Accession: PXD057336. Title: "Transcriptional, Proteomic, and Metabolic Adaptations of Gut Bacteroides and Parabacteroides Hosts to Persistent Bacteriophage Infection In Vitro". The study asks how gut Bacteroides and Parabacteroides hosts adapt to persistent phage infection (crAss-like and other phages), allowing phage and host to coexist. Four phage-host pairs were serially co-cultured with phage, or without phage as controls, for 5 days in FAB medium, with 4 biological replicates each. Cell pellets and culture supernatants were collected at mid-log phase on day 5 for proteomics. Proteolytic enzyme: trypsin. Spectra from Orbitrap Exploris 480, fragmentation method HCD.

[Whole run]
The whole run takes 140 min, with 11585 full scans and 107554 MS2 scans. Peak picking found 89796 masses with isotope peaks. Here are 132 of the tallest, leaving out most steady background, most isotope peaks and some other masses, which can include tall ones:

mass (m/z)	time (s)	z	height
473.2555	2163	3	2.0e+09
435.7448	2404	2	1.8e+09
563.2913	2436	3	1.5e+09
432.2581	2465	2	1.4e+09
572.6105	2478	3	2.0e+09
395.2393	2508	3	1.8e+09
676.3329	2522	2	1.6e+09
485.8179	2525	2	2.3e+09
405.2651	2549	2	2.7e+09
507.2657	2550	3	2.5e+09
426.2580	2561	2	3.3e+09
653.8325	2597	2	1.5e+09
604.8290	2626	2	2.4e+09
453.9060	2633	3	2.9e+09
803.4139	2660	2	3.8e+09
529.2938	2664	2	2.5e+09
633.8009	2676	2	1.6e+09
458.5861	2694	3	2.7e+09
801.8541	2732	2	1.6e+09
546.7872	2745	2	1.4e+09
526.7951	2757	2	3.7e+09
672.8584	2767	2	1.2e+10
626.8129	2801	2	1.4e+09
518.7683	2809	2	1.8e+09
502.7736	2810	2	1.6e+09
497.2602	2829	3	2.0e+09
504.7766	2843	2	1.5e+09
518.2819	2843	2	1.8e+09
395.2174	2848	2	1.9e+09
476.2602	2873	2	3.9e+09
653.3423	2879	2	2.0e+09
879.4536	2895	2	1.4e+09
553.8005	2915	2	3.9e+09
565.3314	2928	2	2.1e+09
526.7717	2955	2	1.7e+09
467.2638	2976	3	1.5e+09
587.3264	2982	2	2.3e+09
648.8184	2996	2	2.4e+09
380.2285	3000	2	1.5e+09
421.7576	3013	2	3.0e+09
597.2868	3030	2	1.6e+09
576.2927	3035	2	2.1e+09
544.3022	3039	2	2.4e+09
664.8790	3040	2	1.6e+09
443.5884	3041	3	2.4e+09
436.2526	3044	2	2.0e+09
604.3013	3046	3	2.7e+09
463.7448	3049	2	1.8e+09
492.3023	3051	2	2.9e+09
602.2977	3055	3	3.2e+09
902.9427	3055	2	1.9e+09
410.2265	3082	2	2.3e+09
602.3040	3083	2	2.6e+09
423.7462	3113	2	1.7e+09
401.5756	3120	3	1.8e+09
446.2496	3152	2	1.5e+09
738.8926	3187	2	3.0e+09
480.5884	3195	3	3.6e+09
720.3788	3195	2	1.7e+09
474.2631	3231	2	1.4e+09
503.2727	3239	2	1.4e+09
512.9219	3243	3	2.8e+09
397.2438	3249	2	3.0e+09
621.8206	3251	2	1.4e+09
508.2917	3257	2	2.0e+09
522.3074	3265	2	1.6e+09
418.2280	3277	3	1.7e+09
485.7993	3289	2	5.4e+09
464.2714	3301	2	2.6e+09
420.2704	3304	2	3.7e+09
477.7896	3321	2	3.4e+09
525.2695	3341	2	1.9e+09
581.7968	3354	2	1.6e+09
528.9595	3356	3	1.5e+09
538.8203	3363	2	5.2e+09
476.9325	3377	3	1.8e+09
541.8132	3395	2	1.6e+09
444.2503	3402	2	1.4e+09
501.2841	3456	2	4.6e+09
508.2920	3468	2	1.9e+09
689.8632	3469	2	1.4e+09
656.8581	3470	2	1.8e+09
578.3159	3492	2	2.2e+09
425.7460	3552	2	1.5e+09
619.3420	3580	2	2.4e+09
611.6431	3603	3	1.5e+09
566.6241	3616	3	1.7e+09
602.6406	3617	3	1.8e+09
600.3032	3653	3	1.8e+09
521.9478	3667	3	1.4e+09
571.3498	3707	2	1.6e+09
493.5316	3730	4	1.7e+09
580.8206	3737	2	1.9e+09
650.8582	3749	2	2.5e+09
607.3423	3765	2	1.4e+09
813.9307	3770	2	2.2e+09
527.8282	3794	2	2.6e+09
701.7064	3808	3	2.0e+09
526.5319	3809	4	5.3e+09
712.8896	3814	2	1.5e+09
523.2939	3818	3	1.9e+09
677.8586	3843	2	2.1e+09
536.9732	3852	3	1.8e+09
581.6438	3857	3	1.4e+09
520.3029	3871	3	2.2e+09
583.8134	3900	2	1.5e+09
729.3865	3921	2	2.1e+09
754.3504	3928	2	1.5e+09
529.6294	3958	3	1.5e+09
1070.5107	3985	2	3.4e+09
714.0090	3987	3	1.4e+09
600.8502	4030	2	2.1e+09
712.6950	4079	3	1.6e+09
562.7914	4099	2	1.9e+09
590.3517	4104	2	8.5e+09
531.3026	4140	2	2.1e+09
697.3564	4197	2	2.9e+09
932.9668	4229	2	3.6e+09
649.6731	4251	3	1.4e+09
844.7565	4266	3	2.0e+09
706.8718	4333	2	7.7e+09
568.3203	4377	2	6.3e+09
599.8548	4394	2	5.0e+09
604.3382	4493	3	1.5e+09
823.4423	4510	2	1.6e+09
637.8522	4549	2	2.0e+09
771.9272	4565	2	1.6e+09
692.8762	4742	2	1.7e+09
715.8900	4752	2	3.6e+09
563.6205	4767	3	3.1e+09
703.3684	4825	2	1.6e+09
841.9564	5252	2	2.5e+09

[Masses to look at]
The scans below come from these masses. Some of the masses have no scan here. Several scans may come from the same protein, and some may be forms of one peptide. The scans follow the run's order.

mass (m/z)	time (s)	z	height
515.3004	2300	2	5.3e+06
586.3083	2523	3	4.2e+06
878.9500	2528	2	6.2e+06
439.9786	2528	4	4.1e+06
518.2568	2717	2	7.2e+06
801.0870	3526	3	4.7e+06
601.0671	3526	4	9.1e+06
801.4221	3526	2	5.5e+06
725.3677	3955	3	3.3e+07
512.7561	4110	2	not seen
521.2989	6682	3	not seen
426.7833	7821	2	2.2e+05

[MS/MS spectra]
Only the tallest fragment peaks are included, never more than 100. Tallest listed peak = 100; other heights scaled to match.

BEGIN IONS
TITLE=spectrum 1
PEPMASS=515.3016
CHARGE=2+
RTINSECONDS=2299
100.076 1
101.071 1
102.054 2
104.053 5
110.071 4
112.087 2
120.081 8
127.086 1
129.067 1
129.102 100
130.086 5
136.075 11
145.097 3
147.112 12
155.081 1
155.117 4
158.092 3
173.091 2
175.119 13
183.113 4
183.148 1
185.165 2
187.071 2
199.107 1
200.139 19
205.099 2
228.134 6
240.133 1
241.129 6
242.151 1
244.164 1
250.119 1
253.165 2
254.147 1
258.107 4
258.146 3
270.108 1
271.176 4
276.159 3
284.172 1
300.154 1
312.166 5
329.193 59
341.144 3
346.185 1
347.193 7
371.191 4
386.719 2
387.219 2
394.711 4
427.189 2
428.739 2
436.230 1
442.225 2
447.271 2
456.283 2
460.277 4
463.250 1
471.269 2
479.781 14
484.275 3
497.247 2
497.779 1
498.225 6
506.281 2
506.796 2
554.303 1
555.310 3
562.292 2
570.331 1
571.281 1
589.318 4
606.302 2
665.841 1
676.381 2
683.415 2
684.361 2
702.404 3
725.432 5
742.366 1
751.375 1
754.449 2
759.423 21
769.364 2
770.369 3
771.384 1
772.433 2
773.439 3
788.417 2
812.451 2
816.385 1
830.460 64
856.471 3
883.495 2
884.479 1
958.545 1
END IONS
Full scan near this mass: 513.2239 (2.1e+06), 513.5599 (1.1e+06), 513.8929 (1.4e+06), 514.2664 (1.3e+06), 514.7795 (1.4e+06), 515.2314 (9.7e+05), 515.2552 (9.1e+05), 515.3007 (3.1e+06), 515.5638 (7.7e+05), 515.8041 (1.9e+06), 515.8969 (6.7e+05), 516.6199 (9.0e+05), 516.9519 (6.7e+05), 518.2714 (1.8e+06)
Hits:
1. AKAGLEIAEK (prob. 0.99)
Explained peaks: 102.054 [immonium E] | 129.102 [y1-H2O] | 130.086 [y1-NH3] | 147.112 [y1] | 183.113 [b2-NH3] | 200.139 [b2] | 242.151 [internal-AGL] | 253.165 [b3-H2O] | 254.147 [b3-NH3] | 258.146 [y2-H2O] | 271.176 [b3] | 276.159 [y2] | 300.154 [internal-GLE] | 347.193 [y3] | 371.191 [internal-AGLE] | 460.277 [y4] | 471.269 [y9-NH3++] | 479.781 [y9++] | 570.331 [b6] | 589.318 [y5] | 683.415 [b7] | 702.404 [y6] | 754.449 [b8] | 759.423 [y7] | 812.451 [y8-H2O] | 830.460 [y8] | 883.495 [b9] | 958.545 [y9]

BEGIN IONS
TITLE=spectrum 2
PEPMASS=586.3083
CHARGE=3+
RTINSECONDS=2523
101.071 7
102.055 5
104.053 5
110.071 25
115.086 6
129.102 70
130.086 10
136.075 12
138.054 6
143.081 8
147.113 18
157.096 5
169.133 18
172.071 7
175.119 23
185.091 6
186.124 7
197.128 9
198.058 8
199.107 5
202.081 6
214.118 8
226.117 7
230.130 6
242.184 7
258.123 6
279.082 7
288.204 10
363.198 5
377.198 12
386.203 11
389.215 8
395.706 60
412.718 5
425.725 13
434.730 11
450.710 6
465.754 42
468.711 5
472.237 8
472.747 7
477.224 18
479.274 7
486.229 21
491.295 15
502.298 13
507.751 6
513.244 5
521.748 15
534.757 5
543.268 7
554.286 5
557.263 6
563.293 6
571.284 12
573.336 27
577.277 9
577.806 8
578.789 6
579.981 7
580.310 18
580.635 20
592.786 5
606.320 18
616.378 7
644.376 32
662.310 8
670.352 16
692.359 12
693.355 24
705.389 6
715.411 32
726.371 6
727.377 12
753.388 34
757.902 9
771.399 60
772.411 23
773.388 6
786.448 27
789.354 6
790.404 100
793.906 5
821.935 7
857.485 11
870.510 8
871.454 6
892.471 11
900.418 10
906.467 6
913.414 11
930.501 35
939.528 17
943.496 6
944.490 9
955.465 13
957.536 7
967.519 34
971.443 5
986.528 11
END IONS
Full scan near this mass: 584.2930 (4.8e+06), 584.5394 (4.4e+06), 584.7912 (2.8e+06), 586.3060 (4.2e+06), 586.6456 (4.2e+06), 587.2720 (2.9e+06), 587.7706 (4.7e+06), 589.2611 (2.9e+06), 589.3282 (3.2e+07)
Hits:
1. NGAEREDKAAAAALVDR (prob. 0.90)
Explained peaks: 102.055 [immonium E] | 172.071 [b2] | 175.119 [y1] | 214.118 [internal-AAA] | 386.203 [internal-DKAA] | 389.215 [y3] | 450.710 [b8++] | 477.224 [b9-H2O++] | 486.229 [b9++] | 502.298 [y4] | 513.244 [b10-NH3++] | 521.748 [b10++] | 557.263 [b11++] | 573.336 [y5] | 580.635 [parent-NH3+++] | 592.786 [b12++] | 606.320 [y12-H2O++] | 644.376 [y6] | 715.411 [y7] | 757.902 [y14++] | 786.448 [y8] | 821.935 [y16++] | 857.485 [y9] | 900.418 [b8] | 971.443 [b9]

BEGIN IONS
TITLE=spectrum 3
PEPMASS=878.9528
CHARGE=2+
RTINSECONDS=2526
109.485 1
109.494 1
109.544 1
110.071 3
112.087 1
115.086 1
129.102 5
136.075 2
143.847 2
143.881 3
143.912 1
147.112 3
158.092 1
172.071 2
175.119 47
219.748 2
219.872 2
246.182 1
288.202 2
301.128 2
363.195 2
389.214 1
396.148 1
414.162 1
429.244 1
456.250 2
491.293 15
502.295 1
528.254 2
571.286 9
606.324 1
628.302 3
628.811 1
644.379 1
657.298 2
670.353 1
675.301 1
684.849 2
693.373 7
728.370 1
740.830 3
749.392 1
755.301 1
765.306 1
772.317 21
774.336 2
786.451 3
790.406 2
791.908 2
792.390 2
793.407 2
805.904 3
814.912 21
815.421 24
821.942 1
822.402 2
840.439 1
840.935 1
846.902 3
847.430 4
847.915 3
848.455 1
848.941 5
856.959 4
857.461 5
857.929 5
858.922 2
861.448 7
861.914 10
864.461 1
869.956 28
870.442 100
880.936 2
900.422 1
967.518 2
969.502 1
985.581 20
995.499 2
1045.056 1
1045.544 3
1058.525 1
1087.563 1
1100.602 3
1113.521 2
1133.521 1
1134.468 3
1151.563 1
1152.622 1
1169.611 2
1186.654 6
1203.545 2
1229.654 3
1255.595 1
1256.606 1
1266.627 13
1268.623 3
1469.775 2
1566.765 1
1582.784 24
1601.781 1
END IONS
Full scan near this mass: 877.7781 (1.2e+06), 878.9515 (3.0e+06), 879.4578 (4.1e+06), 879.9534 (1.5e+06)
The same neutral mass as scan 2, in a different charge state and at about the same time. Recurring here: that scan's b2, b8, y1, y3, y4, y6, y8 and y16++.
Hits:
1. NGAEREDKAAAAALVDR (prob. 0.99)
Explained peaks: 112.087 [immonium R-NH3] | 158.092 [y1-NH3] | 172.071 [b2] | 175.119 [y1] | 389.214 [y3] | 429.244 [y9++] | 502.295 [y4] | 528.254 [b5] | 606.324 [y12-H2O++] | 628.302 [b13++] | 644.379 [y6] | 657.298 [b6] | 684.849 [b14++] | 693.373 [y13++] | 749.392 [y14-NH3++] | 755.301 [b7-NH3] | 772.317 [b7] | 786.451 [y8] | 791.908 [b16++] | 793.407 [y15++] | 821.942 [y16++] | 869.956 [parent-H2O++] | 870.442 [parent-NH3++] | 900.422 [b8] | 985.581 [y10] | 1100.602 [y11] | 1113.521 [b11] | 1229.654 [y12] | 1255.595 [b13] | 1256.606 [b13 M+1] | 1582.784 [b16]

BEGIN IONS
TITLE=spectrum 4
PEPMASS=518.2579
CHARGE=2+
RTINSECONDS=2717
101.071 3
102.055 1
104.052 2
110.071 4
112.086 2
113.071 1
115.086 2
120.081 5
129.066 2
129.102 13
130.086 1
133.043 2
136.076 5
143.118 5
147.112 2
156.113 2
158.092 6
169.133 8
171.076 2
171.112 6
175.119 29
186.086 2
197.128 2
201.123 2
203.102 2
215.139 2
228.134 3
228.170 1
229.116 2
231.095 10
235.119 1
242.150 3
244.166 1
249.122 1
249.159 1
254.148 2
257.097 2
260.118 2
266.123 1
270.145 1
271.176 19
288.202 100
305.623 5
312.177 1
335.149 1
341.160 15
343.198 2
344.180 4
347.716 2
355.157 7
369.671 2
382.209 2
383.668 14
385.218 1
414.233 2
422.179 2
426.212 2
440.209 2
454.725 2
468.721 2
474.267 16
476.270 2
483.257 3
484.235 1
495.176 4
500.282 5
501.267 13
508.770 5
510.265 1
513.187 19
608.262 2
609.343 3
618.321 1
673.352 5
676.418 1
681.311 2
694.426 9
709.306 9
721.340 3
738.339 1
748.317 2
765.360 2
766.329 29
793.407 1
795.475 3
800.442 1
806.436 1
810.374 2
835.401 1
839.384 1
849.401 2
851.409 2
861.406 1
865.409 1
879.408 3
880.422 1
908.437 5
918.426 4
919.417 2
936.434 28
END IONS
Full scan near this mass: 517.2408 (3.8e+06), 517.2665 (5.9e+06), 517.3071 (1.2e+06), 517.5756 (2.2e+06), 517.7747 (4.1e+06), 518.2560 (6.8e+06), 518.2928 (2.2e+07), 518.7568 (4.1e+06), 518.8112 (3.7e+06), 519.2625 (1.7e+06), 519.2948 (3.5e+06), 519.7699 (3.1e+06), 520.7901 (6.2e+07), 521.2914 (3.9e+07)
Hits: not identified

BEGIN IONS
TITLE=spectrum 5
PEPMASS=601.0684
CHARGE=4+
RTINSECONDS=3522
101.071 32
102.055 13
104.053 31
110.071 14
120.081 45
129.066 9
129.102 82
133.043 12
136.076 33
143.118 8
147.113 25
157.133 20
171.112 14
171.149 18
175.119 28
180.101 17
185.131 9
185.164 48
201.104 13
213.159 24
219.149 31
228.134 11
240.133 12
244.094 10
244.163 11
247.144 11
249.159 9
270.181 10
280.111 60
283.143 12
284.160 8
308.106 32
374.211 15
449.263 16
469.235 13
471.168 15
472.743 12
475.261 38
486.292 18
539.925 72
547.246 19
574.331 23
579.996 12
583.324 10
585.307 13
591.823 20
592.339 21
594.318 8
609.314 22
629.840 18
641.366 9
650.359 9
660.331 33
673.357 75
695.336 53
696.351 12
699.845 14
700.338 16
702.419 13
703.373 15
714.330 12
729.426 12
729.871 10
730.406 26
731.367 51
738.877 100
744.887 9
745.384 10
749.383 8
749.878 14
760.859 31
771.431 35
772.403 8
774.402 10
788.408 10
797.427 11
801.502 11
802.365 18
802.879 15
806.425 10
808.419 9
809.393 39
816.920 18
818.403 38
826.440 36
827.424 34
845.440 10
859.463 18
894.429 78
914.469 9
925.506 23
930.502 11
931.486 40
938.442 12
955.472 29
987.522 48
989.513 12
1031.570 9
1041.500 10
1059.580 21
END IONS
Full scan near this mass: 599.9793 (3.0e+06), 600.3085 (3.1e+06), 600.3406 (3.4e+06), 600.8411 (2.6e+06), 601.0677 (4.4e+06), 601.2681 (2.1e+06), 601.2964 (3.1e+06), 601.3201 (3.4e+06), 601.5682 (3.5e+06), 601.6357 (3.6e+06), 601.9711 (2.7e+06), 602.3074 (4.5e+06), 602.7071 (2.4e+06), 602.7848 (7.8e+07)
Hits:
1. VKNLADQGVMSAQKLDEVTAQR (prob. 0.99)
Explained peaks: 101.071 [immonium Q] | 102.055 [immonium E] | 104.053 [immonium M] | 175.119 [y1] | 219.149 [b4-H2O++] | 374.211 [y3] | 475.261 [y4] | 574.331 [y5] | 594.318 [y10++] | 629.840 [y11++] | 641.366 [b6] | 673.357 [y12++] | 703.373 [y6] | 729.871 [y13-H2O++] | 738.877 [y13++] | 788.408 [y14++] | 816.920 [y15++] | 818.403 [y7] | 826.440 [b8] | 914.469 [b17++] | 925.506 [b9] | 931.486 [y8] | 1059.580 [y9]
Probable second peptide in the scan: C(cam)FYALEQDR, charge 2, m/z 601.26; its peaks: 308.106 [b2] | 471.168 [b3] | 547.246 [y4] | 660.331 [y5] | 731.367 [y6] | 894.429 [y7] | 1041.500 [y8]

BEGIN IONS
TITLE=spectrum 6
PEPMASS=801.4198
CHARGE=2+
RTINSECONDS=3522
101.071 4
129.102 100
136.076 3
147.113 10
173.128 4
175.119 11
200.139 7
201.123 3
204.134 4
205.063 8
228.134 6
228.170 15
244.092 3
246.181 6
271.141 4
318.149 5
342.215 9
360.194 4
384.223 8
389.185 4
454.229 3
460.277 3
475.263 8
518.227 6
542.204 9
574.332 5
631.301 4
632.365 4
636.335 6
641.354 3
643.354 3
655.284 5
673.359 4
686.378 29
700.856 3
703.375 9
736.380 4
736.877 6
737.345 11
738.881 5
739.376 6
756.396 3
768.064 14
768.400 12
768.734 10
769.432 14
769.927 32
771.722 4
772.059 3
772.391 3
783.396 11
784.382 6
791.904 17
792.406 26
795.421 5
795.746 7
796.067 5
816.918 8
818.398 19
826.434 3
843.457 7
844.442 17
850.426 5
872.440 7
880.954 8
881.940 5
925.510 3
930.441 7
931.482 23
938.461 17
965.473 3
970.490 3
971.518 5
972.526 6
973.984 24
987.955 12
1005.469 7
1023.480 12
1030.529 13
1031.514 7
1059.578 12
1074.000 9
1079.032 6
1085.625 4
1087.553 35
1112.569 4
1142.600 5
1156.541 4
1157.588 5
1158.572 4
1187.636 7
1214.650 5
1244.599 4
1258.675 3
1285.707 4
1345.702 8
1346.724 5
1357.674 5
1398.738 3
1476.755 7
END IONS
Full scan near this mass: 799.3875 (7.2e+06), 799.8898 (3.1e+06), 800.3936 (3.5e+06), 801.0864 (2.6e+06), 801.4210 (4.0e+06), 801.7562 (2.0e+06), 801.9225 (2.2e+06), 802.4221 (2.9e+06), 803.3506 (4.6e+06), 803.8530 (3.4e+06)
Hits:
1. VM(ox)PAQKLDEVTAQR (prob. 0.80)
2. VMP(ox)AQKLDEVTAQR (prob. 0.10)
Explained peaks (top candidate): 101.071 [immonium Q] | 175.119 [y1] | 475.263 [y4] | 574.332 [y5] | 703.375 [y6] | 792.406 [parent-H2O++] | 818.398 [y7] | 931.482 [y8] | 1059.578 [y9] | 1187.636 [y10] | 1258.675 [y11]

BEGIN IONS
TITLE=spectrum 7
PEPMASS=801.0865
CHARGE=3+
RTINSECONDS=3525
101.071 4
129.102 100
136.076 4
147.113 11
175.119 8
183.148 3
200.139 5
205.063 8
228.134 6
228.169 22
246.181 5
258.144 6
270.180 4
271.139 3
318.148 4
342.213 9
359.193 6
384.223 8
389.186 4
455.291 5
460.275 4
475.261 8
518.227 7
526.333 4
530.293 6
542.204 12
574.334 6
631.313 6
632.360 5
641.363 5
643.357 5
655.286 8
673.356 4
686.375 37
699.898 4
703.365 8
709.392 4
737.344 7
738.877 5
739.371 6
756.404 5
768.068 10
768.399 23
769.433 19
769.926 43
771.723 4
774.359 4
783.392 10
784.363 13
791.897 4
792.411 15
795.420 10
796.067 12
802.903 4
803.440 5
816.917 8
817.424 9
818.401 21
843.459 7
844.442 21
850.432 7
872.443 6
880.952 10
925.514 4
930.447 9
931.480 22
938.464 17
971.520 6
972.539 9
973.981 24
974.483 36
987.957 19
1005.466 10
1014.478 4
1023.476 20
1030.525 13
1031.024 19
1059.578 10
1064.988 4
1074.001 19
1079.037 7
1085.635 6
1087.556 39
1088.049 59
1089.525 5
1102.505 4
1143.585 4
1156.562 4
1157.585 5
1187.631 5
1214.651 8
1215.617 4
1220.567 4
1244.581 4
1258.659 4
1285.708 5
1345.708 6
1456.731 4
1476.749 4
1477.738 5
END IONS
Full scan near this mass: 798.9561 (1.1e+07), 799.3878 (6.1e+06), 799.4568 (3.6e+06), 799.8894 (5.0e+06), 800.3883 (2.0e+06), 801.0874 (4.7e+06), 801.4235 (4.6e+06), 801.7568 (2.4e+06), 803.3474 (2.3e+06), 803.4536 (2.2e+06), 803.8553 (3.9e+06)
The same neutral mass as scan 5, in a different charge state and at about the same time. The peaks in common include scan 5's y5, y6, y7, y8, y9, y12++, y13++ and y15++.
Hits:
1. VKNLADQGVMSAQKLDEVTAQR (prob. 0.99)
Explained peaks: 101.071 [immonium Q] | 175.119 [y1] | 228.169 [b2] | 318.148 [internal-VMS] | 342.213 [b3] | 389.186 [internal-VMSA] | 455.291 [b4] | 475.261 [y4] | 526.333 [b5] | 530.293 [y9++] | 574.334 [y5] | 641.363 [b6] | 673.356 [y12++] | 703.365 [y6] | 738.877 [y13++] | 768.068 [y21+++] | 768.399 [y21+++ M+1] | 795.420 [parent-NH3+++] | 816.917 [y15++] | 817.424 [y15++ M+1] | 818.401 [y7] | 872.443 [y16-NH3++] | 880.952 [y16++] | 925.514 [b9] | 931.480 [y8] | 938.464 [y17++] | 973.981 [y18++] | 974.483 [y18++ M+1] | 1030.525 [y19++] | 1031.024 [y19++ M+1] | 1059.578 [y9] | 1079.037 [y20-NH3++] | 1087.556 [y20++] | 1088.049 [y20++ M+1] | 1143.585 [b11] | 1187.631 [y10] | 1258.659 [y11] | 1345.708 [y12] | 1476.749 [y13]

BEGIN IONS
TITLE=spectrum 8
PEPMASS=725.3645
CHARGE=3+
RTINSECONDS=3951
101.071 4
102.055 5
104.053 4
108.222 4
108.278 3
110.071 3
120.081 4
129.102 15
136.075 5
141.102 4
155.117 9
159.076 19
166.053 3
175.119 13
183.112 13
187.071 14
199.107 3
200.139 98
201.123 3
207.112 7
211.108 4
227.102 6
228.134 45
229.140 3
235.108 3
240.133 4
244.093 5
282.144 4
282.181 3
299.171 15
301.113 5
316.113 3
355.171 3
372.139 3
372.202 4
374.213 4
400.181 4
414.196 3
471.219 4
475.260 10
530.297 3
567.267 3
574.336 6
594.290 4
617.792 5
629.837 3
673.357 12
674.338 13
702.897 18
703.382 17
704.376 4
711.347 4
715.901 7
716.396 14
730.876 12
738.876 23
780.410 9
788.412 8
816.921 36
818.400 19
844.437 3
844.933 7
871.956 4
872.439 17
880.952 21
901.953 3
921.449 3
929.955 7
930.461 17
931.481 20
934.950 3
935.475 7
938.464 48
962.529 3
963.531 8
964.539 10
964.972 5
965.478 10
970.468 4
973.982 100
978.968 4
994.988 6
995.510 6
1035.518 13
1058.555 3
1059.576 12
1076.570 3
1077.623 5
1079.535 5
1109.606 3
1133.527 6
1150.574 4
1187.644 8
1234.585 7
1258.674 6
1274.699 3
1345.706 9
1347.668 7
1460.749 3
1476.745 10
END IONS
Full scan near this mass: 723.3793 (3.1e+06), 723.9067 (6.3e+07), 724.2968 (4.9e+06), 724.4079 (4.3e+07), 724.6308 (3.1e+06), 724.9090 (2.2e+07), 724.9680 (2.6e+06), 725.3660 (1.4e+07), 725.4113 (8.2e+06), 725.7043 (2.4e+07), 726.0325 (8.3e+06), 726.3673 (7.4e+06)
Relative to scan 7, the neutral mass is about 227.17 Da lighter. Recurring here: scan 7's y12, y12++, y13, y13++, y15++, y16++, y17++ and y18++. Shifted by that mass: that scan's b5 to 299.171 (b3 here), b6 to 414.196 (b4 here).
Hits:
1. NLADQGVMSAQKLDEVTAQR (prob. 0.99)
Explained peaks: 101.071 [immonium Q] | 102.055 [immonium E] | 104.053 [immonium M] | 159.076 [internal-SA] | 175.119 [y1] | 183.112 [internal-VT-H2O] | 200.139 [a2] | 201.123 [internal-VT] | 211.108 [b2-NH3] | 228.134 [b2] | 244.093 [internal-DQ] | 282.144 [b3-NH3] | 299.171 [b3] | 301.113 [internal-DQG] | 374.213 [y3] | 400.181 [internal-DQGV] | 414.196 [b4] | 475.260 [y4] | 530.297 [y9++] | 574.336 [y5] | 629.837 [y11++] | 673.357 [y12++] | 738.876 [y13++] | 788.412 [y14++] | 816.921 [y15++] | 818.400 [y7] | 872.439 [y16-NH3++] | 880.952 [y16++] | 929.955 [y17-NH3++] | 931.481 [y8] | 938.464 [y17++] | 964.972 [y18-H2O++] | 965.478 [y18-NH3++] | 973.982 [y18++] | 1059.576 [y9] | 1187.644 [y10] | 1258.674 [y11] | 1345.706 [y12] | 1476.745 [y13]
Probable second peptide in the scan: DAEGNEVILTGHDINTSAYR, charge 3, m/z 725.68; its peaks: 187.071 [b2] | 316.113 [b3] | 1133.527 [y10] | 1234.585 [y11] | 1347.668 [y12] | 1460.749 [y13]

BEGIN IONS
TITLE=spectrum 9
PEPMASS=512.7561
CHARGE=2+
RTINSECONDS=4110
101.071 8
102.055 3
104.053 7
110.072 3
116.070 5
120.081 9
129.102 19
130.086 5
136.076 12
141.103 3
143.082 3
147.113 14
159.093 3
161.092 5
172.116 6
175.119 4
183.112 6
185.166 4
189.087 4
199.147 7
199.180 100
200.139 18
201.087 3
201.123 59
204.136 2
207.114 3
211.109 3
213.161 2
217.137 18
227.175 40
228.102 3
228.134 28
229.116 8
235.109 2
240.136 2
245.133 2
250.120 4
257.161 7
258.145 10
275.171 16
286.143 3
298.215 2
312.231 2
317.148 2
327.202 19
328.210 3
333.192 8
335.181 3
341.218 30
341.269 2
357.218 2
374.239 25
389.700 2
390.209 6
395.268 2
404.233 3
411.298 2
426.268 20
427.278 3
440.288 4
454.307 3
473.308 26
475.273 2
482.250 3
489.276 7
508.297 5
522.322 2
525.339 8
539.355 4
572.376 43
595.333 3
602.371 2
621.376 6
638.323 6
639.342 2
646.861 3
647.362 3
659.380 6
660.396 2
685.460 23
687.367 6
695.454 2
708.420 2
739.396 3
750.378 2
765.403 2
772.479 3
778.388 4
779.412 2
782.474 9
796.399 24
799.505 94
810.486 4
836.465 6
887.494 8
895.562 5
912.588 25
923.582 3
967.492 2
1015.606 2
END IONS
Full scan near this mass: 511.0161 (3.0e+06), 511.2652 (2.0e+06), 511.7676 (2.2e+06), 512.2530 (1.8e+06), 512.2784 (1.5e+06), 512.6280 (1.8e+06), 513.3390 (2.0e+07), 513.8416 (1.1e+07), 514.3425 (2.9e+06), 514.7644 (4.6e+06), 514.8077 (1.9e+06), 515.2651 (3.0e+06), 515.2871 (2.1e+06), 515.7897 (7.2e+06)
Hits:
1. DLGTYAAWK (prob. 0.99)
Explained peaks: 129.102 [y1-H2O] | 130.086 [y1-NH3] | 136.076 [immonium Y] | 147.113 [y1] | 159.093 [immonium W] | 201.123 [a2] | 211.109 [b2-H2O] | 229.116 [b2] | 258.145 [a3] | 286.143 [b3] | 333.192 [y2] | 389.700 [y7-H2O++] | 404.233 [y3] | 475.273 [y4] | 638.323 [y5] | 778.388 [y7-H2O] | 796.399 [y7]
Probable second peptide in the scan: ILNIVVVQK, charge 2, m/z 513.34; its peaks: 227.175 [b2] | 275.171 [y2] | 341.218 [b3] | 374.239 [y3] | 473.308 [y4] | 572.376 [y5] | 685.460 [y6] | 799.505 [y7] | 912.588 [y8]

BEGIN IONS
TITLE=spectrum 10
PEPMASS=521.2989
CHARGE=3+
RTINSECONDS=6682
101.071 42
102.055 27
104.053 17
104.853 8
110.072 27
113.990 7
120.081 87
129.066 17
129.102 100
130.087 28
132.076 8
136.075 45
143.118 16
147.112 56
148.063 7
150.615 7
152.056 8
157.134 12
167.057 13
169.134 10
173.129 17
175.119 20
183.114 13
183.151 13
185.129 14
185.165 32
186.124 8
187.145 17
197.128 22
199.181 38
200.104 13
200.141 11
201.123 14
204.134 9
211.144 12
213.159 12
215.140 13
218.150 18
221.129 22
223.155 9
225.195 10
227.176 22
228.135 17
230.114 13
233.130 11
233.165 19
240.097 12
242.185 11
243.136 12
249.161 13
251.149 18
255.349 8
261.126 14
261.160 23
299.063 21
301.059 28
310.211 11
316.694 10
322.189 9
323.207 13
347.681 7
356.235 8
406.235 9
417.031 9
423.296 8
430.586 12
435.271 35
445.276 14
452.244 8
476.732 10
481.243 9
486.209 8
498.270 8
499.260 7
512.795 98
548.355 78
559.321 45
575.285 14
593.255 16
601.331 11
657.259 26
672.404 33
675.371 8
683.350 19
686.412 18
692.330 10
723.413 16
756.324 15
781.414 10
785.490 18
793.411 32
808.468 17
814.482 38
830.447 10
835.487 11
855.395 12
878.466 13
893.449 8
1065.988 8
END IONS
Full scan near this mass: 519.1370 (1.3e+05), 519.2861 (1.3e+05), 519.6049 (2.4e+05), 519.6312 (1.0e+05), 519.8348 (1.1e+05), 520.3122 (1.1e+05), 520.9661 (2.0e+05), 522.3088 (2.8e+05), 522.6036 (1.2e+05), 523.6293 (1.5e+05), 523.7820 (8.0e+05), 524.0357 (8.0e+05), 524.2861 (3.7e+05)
Hits: no confident match
Several fragments fit a peptide of similar m/z: HLALLPYVTDM(ox)M(ox)K, charge 3, m/z 521.93; its peaks: 147.112 [y1] | 251.149 [b2] | 322.189 [b3] | 435.271 [b4] | 548.355 [b5] | 657.259 [y5] | 756.324 [y6] | 808.468 [b7]

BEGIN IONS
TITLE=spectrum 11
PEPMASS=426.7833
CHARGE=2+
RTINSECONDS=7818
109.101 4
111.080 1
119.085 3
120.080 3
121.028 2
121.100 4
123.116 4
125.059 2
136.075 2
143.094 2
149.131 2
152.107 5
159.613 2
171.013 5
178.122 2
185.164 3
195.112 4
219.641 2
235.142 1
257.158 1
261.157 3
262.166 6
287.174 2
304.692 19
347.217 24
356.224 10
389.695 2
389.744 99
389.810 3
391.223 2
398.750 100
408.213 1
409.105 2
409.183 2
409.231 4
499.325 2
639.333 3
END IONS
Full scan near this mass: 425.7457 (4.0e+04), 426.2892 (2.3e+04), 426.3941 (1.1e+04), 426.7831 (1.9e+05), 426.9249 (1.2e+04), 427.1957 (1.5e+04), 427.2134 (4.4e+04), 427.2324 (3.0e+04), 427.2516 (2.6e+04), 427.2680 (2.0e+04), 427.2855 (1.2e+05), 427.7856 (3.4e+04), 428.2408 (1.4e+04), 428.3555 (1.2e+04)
Hits: unidentified

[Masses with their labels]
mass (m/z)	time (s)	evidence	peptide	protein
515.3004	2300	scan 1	AKAGLEIAEK	Auxiliary transport protein, membrane fusion protein family protein (A0A139LTE1)
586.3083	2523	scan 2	NGAEREDKAAAAALVDR	Auxiliary transport protein, membrane fusion protein family protein (A0A139LTE1)
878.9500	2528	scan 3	NGAEREDKAAAAALVDR	Auxiliary transport protein, membrane fusion protein family protein (A0A139LTE1)
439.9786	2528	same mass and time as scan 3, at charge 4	NGAEREDKAAAAALVDR	Auxiliary transport protein, membrane fusion protein family protein (A0A139LTE1)
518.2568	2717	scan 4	unknown	-
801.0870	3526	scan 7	VKNLADQGVMSAQKLDEVTAQR	Auxiliary transport protein, membrane fusion protein family protein (A0A139LTE1)
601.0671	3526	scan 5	VKNLADQGVMSAQKLDEVTAQR	Auxiliary transport protein, membrane fusion protein family protein (A0A139LTE1)
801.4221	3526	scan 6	VM(ox)PAQKLDEVTAQR (site uncertain)	a variant or close relative of Auxiliary transport protein, membrane fusion protein family protein (A0A139LTE1)
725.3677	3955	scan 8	NLADQGVMSAQKLDEVTAQR	Auxiliary transport protein, membrane fusion protein family protein (A0A139LTE1)
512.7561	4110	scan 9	DLGTYAAWK	Auxiliary transport protein, membrane fusion protein family protein (A0A139LTE1)
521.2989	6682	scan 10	unknown	-
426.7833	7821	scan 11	unknown	-

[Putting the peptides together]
- Scans 1, 2, 3, 5, 6, 7, 8 and 9: 6 peptides of Auxiliary transport protein, membrane fusion protein family protein (HMPREF2531_00644, A0A139LTE1, Bacteroides intestinalis) or of its close relatives.